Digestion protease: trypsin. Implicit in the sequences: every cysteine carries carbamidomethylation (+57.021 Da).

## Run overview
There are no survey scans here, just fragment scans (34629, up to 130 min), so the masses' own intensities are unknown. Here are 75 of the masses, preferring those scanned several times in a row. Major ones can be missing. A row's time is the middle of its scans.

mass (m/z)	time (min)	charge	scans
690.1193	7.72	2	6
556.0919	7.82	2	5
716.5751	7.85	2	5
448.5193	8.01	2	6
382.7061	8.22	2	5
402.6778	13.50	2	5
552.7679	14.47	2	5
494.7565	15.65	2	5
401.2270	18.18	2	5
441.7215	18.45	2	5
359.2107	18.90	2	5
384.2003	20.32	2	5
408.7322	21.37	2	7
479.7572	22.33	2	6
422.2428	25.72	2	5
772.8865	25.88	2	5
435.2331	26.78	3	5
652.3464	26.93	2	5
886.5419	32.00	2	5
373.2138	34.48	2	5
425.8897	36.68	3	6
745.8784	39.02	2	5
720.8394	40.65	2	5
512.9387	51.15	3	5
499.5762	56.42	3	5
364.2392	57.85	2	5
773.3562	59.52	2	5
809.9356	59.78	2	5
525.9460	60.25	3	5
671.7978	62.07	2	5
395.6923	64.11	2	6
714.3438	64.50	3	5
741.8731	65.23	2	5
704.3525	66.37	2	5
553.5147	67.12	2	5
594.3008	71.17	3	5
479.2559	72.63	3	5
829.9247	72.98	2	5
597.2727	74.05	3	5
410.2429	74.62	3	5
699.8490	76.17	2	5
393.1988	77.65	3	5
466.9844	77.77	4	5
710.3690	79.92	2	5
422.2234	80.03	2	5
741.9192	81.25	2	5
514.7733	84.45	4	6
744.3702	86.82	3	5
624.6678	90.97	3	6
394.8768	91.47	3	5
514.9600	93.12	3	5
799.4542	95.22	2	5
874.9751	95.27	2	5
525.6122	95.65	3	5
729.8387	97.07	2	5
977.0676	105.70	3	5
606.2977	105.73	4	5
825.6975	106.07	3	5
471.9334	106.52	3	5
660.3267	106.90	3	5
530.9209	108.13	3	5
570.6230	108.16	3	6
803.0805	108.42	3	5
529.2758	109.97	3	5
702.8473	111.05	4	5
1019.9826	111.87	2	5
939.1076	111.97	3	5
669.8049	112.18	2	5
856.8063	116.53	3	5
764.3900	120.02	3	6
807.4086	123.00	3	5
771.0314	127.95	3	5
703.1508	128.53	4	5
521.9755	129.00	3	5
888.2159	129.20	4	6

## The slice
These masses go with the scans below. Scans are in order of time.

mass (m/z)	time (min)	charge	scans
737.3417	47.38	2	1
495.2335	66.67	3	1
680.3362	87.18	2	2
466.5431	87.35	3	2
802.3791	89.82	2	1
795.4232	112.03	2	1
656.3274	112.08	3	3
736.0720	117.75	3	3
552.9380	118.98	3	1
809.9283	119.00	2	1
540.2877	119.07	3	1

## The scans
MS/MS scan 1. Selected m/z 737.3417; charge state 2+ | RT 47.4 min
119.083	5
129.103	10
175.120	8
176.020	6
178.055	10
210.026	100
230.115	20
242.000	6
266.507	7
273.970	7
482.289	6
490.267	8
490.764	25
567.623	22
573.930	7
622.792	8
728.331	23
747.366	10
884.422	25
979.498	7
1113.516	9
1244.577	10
Match: TQMSAAHSAADIDR (0.90)
Fragment assignments:
| m/z | ion |
|---|---|
| 175.120 | y1 |
| 747.366 | y7 |
| 884.422 | y8 |
| 1244.577 | y12 |
| 622.792 | y12++ |
| 230.115 | b2 |

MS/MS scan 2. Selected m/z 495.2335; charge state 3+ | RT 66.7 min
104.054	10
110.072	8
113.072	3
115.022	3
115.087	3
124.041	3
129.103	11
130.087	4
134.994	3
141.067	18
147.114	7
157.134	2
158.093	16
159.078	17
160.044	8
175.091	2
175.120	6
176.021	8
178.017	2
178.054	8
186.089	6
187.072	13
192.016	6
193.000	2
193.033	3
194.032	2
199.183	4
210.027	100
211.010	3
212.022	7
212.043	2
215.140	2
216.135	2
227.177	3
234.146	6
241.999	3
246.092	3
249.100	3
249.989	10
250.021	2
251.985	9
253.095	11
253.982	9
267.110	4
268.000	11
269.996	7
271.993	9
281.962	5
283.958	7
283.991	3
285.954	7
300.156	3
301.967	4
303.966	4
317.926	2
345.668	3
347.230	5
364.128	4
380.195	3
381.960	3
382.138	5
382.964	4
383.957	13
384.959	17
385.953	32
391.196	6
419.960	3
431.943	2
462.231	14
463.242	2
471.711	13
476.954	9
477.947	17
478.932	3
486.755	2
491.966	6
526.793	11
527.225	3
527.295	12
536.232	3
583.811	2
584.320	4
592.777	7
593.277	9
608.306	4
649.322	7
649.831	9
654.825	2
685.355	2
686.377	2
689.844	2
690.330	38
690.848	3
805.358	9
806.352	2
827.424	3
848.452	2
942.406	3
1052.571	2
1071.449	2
Match: GEILEHDPMASER (0.99)
Fragment assignments:
| m/z | ion |
|---|---|
| 175.120 | y1 |
| 391.196 | y3 |
| 462.231 | y4 |
| 593.277 | y5 |
| 690.330 | y6 |
| 345.668 | y6++ |
| 805.358 | y7 |
| 942.406 | y8 |
| 471.711 | y8++ |
| 1071.449 | y9 |
| 536.232 | y9++ |
| 592.777 | y10++ |
| 649.322 | y11++ |
| 187.072 | b2 |
| 300.156 | b3 |
| 158.093 | y1-NH3 |
| 527.225 | y9-H2O++ |
| 159.078 | a2 |
| 364.128 | int. EHD-H2O |
| 380.195 | int. LEH |
| 382.138 | int. EHD |
| 104.054 | immonium M |
| 110.072 | immonium H |

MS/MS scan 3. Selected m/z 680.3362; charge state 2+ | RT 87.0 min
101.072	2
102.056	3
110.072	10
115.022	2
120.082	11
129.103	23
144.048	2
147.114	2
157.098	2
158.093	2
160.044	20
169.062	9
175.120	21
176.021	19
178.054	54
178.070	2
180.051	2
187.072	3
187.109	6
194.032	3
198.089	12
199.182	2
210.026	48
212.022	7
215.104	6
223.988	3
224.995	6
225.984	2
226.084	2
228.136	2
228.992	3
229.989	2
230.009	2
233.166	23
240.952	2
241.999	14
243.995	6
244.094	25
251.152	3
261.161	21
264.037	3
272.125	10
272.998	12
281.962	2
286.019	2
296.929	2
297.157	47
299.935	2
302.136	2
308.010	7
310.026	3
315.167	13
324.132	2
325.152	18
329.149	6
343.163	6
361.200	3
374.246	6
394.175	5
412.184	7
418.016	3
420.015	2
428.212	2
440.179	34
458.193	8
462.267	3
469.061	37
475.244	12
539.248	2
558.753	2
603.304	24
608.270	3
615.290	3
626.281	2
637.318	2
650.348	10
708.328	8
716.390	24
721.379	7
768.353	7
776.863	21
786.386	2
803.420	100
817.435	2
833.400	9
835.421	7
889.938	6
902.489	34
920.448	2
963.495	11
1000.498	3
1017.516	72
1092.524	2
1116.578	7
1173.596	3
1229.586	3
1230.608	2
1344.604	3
Match: EGGVDVSIQNWR (0.99)
Fragment assignments:
| m/z | ion |
|---|---|
| 175.120 | y1 |
| 361.200 | y2 |
| 475.244 | y3 |
| 603.304 | y4 |
| 716.390 | y5 |
| 803.420 | y6 |
| 902.489 | y7 |
| 1017.516 | y8 |
| 1116.578 | y9 |
| 187.072 | b2 |
| 244.094 | b3 |
| 343.163 | b4 |
| 458.193 | b5 |
| 158.093 | y1-NH3 |
| 786.386 | y6-NH3 |
| 1000.498 | y8-NH3 |
| 169.062 | b2-H2O |
| 226.084 | b3-H2O |
| 325.152 | b4-H2O |
| 440.179 | b5-H2O |
| 539.248 | b6-H2O |
| 626.281 | b7-H2O |
| 102.056 | a1 |
| 315.167 | a4 |
| 129.103 | int. GV-CO |
| 157.098 | int. GV |
| 187.109 | int. VS |
| 215.104 | int. VD |
| 272.125 | int. GVD |
| 302.136 | int. DVS |
| 329.149 | int. GGVD |
| 101.072 | immonium Q |

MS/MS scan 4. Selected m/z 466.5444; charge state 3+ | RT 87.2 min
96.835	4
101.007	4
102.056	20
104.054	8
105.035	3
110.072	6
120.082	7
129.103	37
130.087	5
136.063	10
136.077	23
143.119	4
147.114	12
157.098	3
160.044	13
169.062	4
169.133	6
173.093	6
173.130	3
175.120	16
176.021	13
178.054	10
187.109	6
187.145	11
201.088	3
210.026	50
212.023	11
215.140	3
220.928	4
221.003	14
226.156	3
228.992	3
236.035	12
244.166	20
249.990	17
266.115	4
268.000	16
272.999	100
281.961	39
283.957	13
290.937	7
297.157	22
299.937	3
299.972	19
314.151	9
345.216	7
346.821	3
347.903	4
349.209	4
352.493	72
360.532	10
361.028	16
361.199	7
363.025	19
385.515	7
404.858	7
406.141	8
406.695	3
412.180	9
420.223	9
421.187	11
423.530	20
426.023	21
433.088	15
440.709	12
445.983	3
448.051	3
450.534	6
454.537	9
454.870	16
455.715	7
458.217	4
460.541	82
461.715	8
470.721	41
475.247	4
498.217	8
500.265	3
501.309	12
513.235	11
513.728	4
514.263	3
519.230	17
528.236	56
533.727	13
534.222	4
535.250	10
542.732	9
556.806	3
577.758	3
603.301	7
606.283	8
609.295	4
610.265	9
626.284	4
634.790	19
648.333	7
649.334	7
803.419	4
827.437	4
Match: EGGVDVSIQNWR with a potassium ion in place of a proton (+37.956 Da) (unlocalised) (0.45)
Fragment assignments:
| m/z | ion |
|---|---|
| 175.120 | y1 |
| 361.199 | y2 |
| 475.247 | y3 |
| 603.301 | y4 |
| 803.419 | y6 |
| 528.236 | y8++ |
| 385.515 | y9+++ |
| 606.283 | y10++ |
| 634.790 | y11++ |
| 423.530 | y11+++ |
| 458.217 | y3-NH3 |
| 519.230 | y8-H2O++ |
| 626.284 | y11-NH3++ |
| 169.062 | b2-H2O |
| 102.056 | a1 |
| 460.541 | p-H2O+++ |

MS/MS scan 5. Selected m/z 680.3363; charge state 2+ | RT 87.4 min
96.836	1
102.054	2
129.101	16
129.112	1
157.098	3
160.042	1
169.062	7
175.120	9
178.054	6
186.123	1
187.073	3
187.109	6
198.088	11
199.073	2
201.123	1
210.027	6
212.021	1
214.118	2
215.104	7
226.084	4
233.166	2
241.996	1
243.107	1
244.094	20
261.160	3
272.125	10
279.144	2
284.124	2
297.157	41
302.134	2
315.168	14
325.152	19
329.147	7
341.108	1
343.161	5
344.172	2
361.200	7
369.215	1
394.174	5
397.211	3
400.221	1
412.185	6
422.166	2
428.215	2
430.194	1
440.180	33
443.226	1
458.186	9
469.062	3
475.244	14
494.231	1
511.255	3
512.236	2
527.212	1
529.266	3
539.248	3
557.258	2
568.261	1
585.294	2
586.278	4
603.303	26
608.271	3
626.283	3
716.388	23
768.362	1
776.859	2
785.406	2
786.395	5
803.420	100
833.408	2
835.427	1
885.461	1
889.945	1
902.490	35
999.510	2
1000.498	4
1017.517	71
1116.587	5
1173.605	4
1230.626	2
The same precursor as scan 3 and at about the same time. Recurring here: scan 3's y2, y3, y4, y5, y6, y7, y8 and y9.
Match: EGGVDVSIQNWR (0.99)
Fragment assignments:
| m/z | ion |
|---|---|
| 175.120 | y1 |
| 361.200 | y2 |
| 475.244 | y3 |
| 603.303 | y4 |
| 716.388 | y5 |
| 803.420 | y6 |
| 902.490 | y7 |
| 1017.517 | y8 |
| 1116.587 | y9 |
| 1173.605 | y10 |
| 1230.626 | y11 |
| 187.073 | b2 |
| 244.094 | b3 |
| 343.161 | b4 |
| 458.186 | b5 |
| 557.258 | b6 |
| 344.172 | y2-NH3 |
| 585.294 | y4-H2O |
| 586.278 | y4-NH3 |
| 785.406 | y6-H2O |
| 786.395 | y6-NH3 |
| 885.461 | y7-NH3 |
| 999.510 | y8-H2O |
| 1000.498 | y8-NH3 |
| 169.062 | b2-H2O |
| 226.084 | b3-H2O |
| 325.152 | b4-H2O |
| 440.180 | b5-H2O |
| 539.248 | b6-H2O |
| 626.283 | b7-H2O |
| 102.054 | a1 |
| 315.168 | a4 |
| 430.194 | a5 |
| 529.266 | a6 |
| 129.101 | int. GV-CO |
| 157.098 | int. GV |
| 187.109 | int. VS |
| 201.123 | int. SI |
| 214.118 | int. GGV |
| 215.104 | int. VD |
| 272.125 | int. GVD |
| 284.124 | int. DVS-H2O |
| 302.134 | int. DVS |
| 329.147 | int. GGVD |
| 443.226 | int. SIQN |

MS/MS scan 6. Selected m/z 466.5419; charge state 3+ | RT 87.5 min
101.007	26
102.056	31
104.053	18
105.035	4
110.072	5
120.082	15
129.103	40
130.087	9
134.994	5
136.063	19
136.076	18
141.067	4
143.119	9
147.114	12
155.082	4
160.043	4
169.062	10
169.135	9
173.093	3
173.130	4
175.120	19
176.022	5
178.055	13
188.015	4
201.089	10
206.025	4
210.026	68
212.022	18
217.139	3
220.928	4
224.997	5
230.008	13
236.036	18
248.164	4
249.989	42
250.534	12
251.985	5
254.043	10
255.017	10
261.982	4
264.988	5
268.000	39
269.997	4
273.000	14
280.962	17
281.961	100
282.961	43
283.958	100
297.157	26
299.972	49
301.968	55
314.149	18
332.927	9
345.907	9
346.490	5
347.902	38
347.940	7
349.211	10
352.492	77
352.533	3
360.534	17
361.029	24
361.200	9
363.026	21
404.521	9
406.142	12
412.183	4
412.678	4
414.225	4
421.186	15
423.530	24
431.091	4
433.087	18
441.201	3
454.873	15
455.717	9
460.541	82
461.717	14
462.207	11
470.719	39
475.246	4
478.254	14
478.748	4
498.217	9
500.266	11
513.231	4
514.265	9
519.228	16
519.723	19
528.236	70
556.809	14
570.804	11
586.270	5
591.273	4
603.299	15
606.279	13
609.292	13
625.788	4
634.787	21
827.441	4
Match: no confident match

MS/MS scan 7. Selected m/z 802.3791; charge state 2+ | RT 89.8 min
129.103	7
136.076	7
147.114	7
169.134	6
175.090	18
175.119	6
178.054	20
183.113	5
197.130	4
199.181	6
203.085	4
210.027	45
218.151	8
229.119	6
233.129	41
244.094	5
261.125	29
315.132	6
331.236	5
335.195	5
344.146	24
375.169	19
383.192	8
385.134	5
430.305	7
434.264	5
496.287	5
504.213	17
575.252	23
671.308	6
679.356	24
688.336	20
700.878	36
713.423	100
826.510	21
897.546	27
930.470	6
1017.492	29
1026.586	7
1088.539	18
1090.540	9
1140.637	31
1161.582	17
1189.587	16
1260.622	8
Match: LDDATASGYFEVTSK (0.99)
Fragment assignments:
| m/z | ion |
|---|---|
| 147.114 | y1 |
| 335.195 | y3 |
| 434.264 | y4 |
| 930.470 | y8 |
| 1017.492 | y9 |
| 1088.539 | y10 |
| 1189.587 | y11 |
| 1260.622 | y12 |
| 688.336 | y13++ |
| 229.119 | b2 |
| 344.146 | b3 |
| 129.103 | y1-H2O |
| 136.076 | immonium Y |
Probably co-isolated: MAPYNEAIPADVIAK (2+, m/z 801.91): b2 203.085, y2 218.151, y3 331.236, y4 430.305, y7 713.423, y8 826.510, y9 897.546, y10 1026.586, y11 1140.637

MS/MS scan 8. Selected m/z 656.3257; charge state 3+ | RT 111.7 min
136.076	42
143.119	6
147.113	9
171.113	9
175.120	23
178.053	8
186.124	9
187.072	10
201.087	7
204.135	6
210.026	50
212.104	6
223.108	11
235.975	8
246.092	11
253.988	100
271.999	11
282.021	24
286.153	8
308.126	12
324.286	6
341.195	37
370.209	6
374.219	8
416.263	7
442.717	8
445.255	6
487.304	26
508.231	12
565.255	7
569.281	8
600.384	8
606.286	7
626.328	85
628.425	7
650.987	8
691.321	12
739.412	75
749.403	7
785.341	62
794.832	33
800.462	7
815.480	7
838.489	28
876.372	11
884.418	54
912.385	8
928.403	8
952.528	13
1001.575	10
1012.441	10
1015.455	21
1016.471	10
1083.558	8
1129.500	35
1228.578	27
Match: ERPGESEVMNVIGEVHGK (0.99)
Fragment assignments:
| m/z | ion |
|---|---|
| 147.113 | y1 |
| 204.135 | y2 |
| 341.195 | y3 |
| 626.328 | y6 |
| 739.412 | y7 |
| 370.209 | y7++ |
| 838.489 | y8 |
| 952.528 | y9 |
| 1083.558 | y10 |
| 286.153 | b2 |
| 785.341 | b7 |
| 884.418 | b8 |
| 442.717 | b8++ |
| 1015.455 | b9 |
| 508.231 | b9++ |
| 1129.500 | b10 |
| 565.255 | b10++ |
| 1228.578 | b11 |
| 186.124 | y2-H2O |
| 212.104 | b4-NH3++ |
| 691.321 | b13-NH3++ |
| 143.119 | int. IG-CO |
| 171.113 | int. IG |
| 187.072 | int. GE |
| 246.092 | int. MN |

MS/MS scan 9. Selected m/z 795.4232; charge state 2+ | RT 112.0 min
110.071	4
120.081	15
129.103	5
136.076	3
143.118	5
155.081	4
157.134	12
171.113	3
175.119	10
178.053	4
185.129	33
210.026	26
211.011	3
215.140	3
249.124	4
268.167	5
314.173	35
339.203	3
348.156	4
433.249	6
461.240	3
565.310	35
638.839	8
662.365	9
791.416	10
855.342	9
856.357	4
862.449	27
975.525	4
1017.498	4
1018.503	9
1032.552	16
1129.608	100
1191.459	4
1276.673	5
Match: IAEFPGIAESVVMAR (0.99)
Fragment assignments:
| m/z | ion |
|---|---|
| 175.119 | y1 |
| 662.365 | y6 |
| 791.416 | y7 |
| 862.449 | y8 |
| 975.525 | y9 |
| 1032.552 | y10 |
| 1129.608 | y11 |
| 565.310 | y11++ |
| 1276.673 | y12 |
| 638.839 | y12++ |
| 185.129 | b2 |
| 314.173 | b3 |
| 461.240 | b4 |
| 157.134 | a2 |
| 143.118 | int. GI-CO |
| 155.081 | int. PG |
| 171.113 | int. GI |
| 268.167 | int. PGI |
| 339.203 | int. PGIA |
| 348.156 | int. AEF |
| 120.081 | immonium F |

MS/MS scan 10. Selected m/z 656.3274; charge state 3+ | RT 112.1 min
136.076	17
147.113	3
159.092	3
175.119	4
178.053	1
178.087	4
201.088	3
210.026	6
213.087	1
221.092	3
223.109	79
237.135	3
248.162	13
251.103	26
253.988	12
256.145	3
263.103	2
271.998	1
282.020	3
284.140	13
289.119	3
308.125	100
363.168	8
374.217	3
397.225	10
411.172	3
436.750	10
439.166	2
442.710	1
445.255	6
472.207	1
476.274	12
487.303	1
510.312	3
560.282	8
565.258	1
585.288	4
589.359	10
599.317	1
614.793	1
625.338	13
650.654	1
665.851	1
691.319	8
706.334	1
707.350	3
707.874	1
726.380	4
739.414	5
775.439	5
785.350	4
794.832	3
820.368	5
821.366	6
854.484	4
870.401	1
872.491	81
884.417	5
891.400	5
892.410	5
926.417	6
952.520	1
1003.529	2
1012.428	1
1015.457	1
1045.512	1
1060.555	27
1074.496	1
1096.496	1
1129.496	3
The same precursor as scan 8 and at about the same time. Shared peaks include that scan's b8, b8++, b9, b10, b10++, y1, y7 and y9.
Match: ERPGESEVMNVIGEVHGK (0.90)
Fragment assignments:
| m/z | ion |
|---|---|
| 147.113 | y1 |
| 739.414 | y7 |
| 952.520 | y9 |
| 785.350 | b7 |
| 884.417 | b8 |
| 442.710 | b8++ |
| 1015.457 | b9 |
| 1129.496 | b10 |
| 565.258 | b10++ |
| 614.793 | b11++ |
| 691.319 | b13-NH3++ |
| 650.654 | p-NH3+++ |
Probably co-isolated: VHPDWAYGFAEMDAAQR (3+, m/z 655.30): y1 175.119, b2 237.135, y3 374.217, y4 445.255, y5 560.282, b6 706.334, y7 820.368, y8 891.400, b8 926.417

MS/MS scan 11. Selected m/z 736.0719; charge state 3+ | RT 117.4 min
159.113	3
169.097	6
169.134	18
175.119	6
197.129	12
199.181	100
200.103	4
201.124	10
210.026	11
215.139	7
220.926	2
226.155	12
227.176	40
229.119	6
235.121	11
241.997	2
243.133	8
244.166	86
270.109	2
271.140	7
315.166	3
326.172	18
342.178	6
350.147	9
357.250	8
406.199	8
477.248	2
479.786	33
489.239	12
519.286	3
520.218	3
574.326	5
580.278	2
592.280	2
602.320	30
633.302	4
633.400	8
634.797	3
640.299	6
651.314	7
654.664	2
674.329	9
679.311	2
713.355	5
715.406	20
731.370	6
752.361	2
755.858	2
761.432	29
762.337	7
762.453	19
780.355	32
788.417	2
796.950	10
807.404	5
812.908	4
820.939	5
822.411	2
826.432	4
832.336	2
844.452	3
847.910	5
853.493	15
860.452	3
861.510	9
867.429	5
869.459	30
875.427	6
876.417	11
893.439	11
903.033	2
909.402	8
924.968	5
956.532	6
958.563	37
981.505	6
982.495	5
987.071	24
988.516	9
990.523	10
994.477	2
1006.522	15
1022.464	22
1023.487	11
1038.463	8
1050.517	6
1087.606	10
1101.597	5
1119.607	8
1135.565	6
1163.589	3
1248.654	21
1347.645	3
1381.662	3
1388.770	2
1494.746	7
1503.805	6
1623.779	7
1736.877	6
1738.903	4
Match: IIIEPHDSTLEPVEYLIPK (0.99)
Fragment assignments:
| m/z | ion |
|---|---|
| 244.166 | y2 |
| 357.250 | y3 |
| 633.400 | y5 |
| 861.510 | y7 |
| 958.563 | y8 |
| 479.786 | y8++ |
| 1087.606 | y9 |
| 1388.770 | y12 |
| 1503.805 | y13 |
| 820.939 | y14++ |
| 869.459 | y15++ |
| 990.523 | y17++ |
| 227.176 | b2 |
| 1006.522 | b9 |
| 1119.607 | b10 |
| 1248.654 | b11 |
| 1736.877 | b15 |
| 226.155 | y2-H2O |
| 860.452 | y15-H2O++ |
| 924.968 | y16-H2O++ |
| 988.516 | b9-H2O |
| 1101.597 | b10-H2O |
| 199.181 | a2 |
| 169.134 | int. PV-CO |
| 197.129 | int. PV |
| 201.124 | int. VE-CO |
| 215.139 | int. TL |
| 229.119 | int. VE |
| 235.121 | int. PH |
| 243.133 | int. IE |
| 326.172 | int. EPV |
| 350.147 | int. PHD |
| 406.199 | int. EYL |
| 477.248 | int. IEPH |
| 489.239 | int. PVEY |
| 519.286 | int. EYLI |
| 602.320 | int. PVEYL |
| 651.314 | int. PHDSTL |
| 715.406 | int. PVEYLI |

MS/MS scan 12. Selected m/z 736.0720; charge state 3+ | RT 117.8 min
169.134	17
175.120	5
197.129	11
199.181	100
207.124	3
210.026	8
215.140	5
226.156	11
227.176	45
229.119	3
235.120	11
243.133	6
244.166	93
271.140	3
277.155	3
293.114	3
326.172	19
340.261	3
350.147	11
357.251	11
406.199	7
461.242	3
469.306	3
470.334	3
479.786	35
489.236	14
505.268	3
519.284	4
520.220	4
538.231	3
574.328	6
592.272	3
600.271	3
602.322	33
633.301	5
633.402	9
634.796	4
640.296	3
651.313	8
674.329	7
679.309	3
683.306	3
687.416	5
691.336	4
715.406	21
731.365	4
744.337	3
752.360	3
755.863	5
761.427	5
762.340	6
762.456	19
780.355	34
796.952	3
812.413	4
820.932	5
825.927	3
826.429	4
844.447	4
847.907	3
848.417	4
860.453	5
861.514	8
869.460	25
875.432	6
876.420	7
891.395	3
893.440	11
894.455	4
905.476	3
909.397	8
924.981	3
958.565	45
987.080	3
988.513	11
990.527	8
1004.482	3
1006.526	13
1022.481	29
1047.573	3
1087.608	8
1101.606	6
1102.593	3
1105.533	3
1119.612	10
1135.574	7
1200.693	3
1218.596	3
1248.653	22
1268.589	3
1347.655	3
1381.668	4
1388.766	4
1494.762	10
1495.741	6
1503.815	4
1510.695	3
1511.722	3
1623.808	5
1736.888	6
Same precursor as scan 11 and at about the same time. Shared peaks include scan 11's y7, y8, y8++, y9, y12, y14++, y15++ and y17++.
Match: IIIEPHDSTLEPVEYLIPK (0.99)
Fragment assignments:
| m/z | ion |
|---|---|
| 244.166 | y2 |
| 357.251 | y3 |
| 470.334 | y4 |
| 633.402 | y5 |
| 861.514 | y7 |
| 958.565 | y8 |
| 479.786 | y8++ |
| 1087.608 | y9 |
| 1200.693 | y10 |
| 1388.766 | y12 |
| 820.932 | y14++ |
| 869.460 | y15++ |
| 990.527 | y17++ |
| 227.176 | b2 |
| 340.261 | b3 |
| 469.306 | b4 |
| 905.476 | b8 |
| 1006.526 | b9 |
| 1119.612 | b10 |
| 1248.653 | b11 |
| 1736.888 | b15 |
| 226.156 | y2-H2O |
| 812.413 | y14-NH3++ |
| 860.453 | y15-H2O++ |
| 924.981 | y16-H2O++ |
| 988.513 | b9-H2O |
| 1101.606 | b10-H2O |
| 199.181 | a2 |
| 169.134 | int. PV-CO |
| 197.129 | int. PV |
| 207.124 | int. PH-CO |
| 215.140 | int. TL |
| 229.119 | int. VE |
| 235.120 | int. PH |
| 243.133 | int. IE |
| 277.155 | int. YL |
| 293.114 | int. EY |
| 326.172 | int. EPV |
| 350.147 | int. PHD |
| 406.199 | int. EYL |
| 489.236 | int. PVEY |
| 505.268 | int. VEYL |
| 519.284 | int. EYLI |
| 538.231 | int. PHDST |
| 602.322 | int. PVEYL |
| 651.313 | int. PHDSTL |
| 715.406 | int. PVEYLI |

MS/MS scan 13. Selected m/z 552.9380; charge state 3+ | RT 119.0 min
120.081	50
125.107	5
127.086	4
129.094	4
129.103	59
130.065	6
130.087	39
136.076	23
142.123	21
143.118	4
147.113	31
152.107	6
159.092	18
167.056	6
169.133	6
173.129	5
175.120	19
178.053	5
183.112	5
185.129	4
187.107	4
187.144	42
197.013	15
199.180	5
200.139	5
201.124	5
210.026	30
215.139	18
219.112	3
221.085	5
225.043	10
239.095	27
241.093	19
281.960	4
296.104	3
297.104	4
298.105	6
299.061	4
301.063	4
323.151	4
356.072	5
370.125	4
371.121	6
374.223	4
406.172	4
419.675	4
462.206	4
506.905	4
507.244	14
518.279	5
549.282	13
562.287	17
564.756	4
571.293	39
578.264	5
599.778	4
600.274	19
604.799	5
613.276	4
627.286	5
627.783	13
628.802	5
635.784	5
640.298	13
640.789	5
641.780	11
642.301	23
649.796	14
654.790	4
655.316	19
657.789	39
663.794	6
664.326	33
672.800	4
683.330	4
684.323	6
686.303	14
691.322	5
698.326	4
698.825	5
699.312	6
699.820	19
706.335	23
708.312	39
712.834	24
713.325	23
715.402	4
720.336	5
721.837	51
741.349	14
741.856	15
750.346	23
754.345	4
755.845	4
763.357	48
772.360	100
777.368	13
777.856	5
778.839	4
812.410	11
Match: no confident match

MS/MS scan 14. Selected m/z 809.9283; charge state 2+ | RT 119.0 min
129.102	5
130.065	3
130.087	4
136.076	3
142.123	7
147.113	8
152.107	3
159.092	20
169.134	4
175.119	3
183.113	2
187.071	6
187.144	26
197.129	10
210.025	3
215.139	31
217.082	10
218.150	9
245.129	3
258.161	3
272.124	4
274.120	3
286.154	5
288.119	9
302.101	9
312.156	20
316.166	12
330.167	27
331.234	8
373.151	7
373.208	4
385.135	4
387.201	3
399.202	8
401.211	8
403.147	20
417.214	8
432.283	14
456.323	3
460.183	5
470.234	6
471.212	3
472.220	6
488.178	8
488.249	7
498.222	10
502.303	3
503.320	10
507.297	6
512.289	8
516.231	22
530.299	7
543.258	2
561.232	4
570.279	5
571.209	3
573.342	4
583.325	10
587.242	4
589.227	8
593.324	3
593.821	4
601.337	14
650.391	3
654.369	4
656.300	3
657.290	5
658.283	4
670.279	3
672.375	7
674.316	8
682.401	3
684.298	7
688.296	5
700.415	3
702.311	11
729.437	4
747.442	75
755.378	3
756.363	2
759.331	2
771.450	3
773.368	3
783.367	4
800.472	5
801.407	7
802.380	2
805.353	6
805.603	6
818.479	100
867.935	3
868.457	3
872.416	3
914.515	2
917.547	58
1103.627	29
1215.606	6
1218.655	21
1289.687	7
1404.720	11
Match: LTDADWVAPFATLAK (0.99)
Fragment assignments:
| m/z | ion |
|---|---|
| 147.113 | y1 |
| 218.150 | y2 |
| 331.234 | y3 |
| 432.283 | y4 |
| 503.320 | y5 |
| 650.391 | y6 |
| 747.442 | y7 |
| 818.479 | y8 |
| 917.547 | y9 |
| 1103.627 | y10 |
| 1218.655 | y11 |
| 1289.687 | y12 |
| 1404.720 | y13 |
| 215.139 | b2 |
| 330.167 | b3 |
| 516.231 | b5 |
| 702.311 | b6 |
| 872.416 | b8 |
| 129.102 | y1-H2O |
| 130.087 | y1-NH3 |
| 729.437 | y7-H2O |
| 800.472 | y8-H2O |
| 197.129 | b2-H2O |
| 312.156 | b3-H2O |
| 498.222 | b5-H2O |
| 684.298 | b6-H2O |
| 783.367 | b7-H2O |
| 187.144 | a2 |
| 674.316 | a6 |
| 187.071 | int. DA |
| 217.082 | int. TD |
| 245.129 | int. PF |
| 258.161 | int. WV-CO |
| 286.154 | int. WV |
| 288.119 | int. TDA |
| 302.101 | int. DAD |
| 316.166 | int. APF |
| 373.151 | int. ADW |
| 387.201 | int. APFA |
| 403.147 | int. TDAD |
| 417.214 | int. PFAT |
| 472.220 | int. ADWV |
| 488.178 | int. DADW |
| 530.299 | int. PFATL |
| 601.337 | int. PFATLA |
| 159.092 | immonium W |

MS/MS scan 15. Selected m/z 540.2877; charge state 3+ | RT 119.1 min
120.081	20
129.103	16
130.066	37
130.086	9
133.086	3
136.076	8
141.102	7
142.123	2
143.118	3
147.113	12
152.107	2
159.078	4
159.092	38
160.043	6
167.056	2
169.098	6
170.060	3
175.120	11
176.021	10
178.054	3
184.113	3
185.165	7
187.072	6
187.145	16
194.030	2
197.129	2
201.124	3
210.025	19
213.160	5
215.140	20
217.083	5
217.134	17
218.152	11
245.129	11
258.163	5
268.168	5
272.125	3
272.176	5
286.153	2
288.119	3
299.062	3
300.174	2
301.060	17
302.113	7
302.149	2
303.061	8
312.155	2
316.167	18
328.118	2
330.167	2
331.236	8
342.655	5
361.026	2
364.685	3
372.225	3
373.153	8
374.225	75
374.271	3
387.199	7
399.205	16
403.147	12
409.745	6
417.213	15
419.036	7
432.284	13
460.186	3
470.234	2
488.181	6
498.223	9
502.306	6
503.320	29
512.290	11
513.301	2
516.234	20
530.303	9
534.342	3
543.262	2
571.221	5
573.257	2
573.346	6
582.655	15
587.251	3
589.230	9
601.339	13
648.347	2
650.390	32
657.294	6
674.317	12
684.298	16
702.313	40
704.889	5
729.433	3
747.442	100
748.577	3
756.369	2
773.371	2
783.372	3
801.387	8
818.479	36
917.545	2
Same neutral mass as scan 14, in a different charge state and at about the same time. Shared peaks include scan 14's y2, y3, y4, y5, y6, y7, y8 and y9.
Match: LTDADWVAPFATLAK (0.99)
Fragment assignments:
| m/z | ion |
|---|---|
| 147.113 | y1 |
| 218.152 | y2 |
| 331.236 | y3 |
| 432.284 | y4 |
| 503.320 | y5 |
| 650.390 | y6 |
| 747.442 | y7 |
| 374.225 | y7++ |
| 818.479 | y8 |
| 409.745 | y8++ |
| 917.545 | y9 |
| 215.140 | b2 |
| 330.167 | b3 |
| 516.234 | b5 |
| 702.313 | b6 |
| 801.387 | b7 |
| 129.103 | y1-H2O |
| 130.086 | y1-NH3 |
| 201.124 | y2-NH3 |
| 729.433 | y7-H2O |
| 197.129 | b2-H2O |
| 312.155 | b3-H2O |
| 498.223 | b5-H2O |
| 684.298 | b6-H2O |
| 783.372 | b7-H2O |
| 187.145 | a2 |
| 674.317 | a6 |
| 141.102 | int. AP-CO |
| 159.078 | int. DA-CO |
| 169.098 | int. AP |
| 187.072 | int. DA |
| 217.083 | int. TD |
| 217.134 | int. PF-CO |
| 245.129 | int. PF |
| 268.168 | int. VAP |
| 288.119 | int. TDA |
| 302.113 | int. DW |
| 316.167 | int. APF |
| 373.153 | int. ADW |
| 403.147 | int. TDAD |
| 417.213 | int. PFAT |
| 488.181 | int. DADW |
| 530.303 | int. PFATL |
| 601.339 | int. PFATLA |
| 120.081 | immonium F |
| 159.092 | immonium W |

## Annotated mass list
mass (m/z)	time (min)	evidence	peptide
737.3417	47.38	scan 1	TQMSAAHSAADIDR
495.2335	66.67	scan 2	GEILEHDPMASER
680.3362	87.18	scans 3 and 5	EGGVDVSIQNWR
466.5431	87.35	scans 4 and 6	EGGVDVSIQNWR and a potassium ion in place of a proton (+37.956 Da), position not fixed by the fragments (only a guess)
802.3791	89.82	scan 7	LDDATASGYFEVTSK
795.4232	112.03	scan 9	IAEFPGIAESVVMAR
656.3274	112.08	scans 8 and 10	ERPGESEVMNVIGEVHGK
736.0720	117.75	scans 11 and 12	IIIEPHDSTLEPVEYLIPK
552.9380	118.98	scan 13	unlabelled
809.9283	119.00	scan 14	LTDADWVAPFATLAK
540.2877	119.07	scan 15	LTDADWVAPFATLAK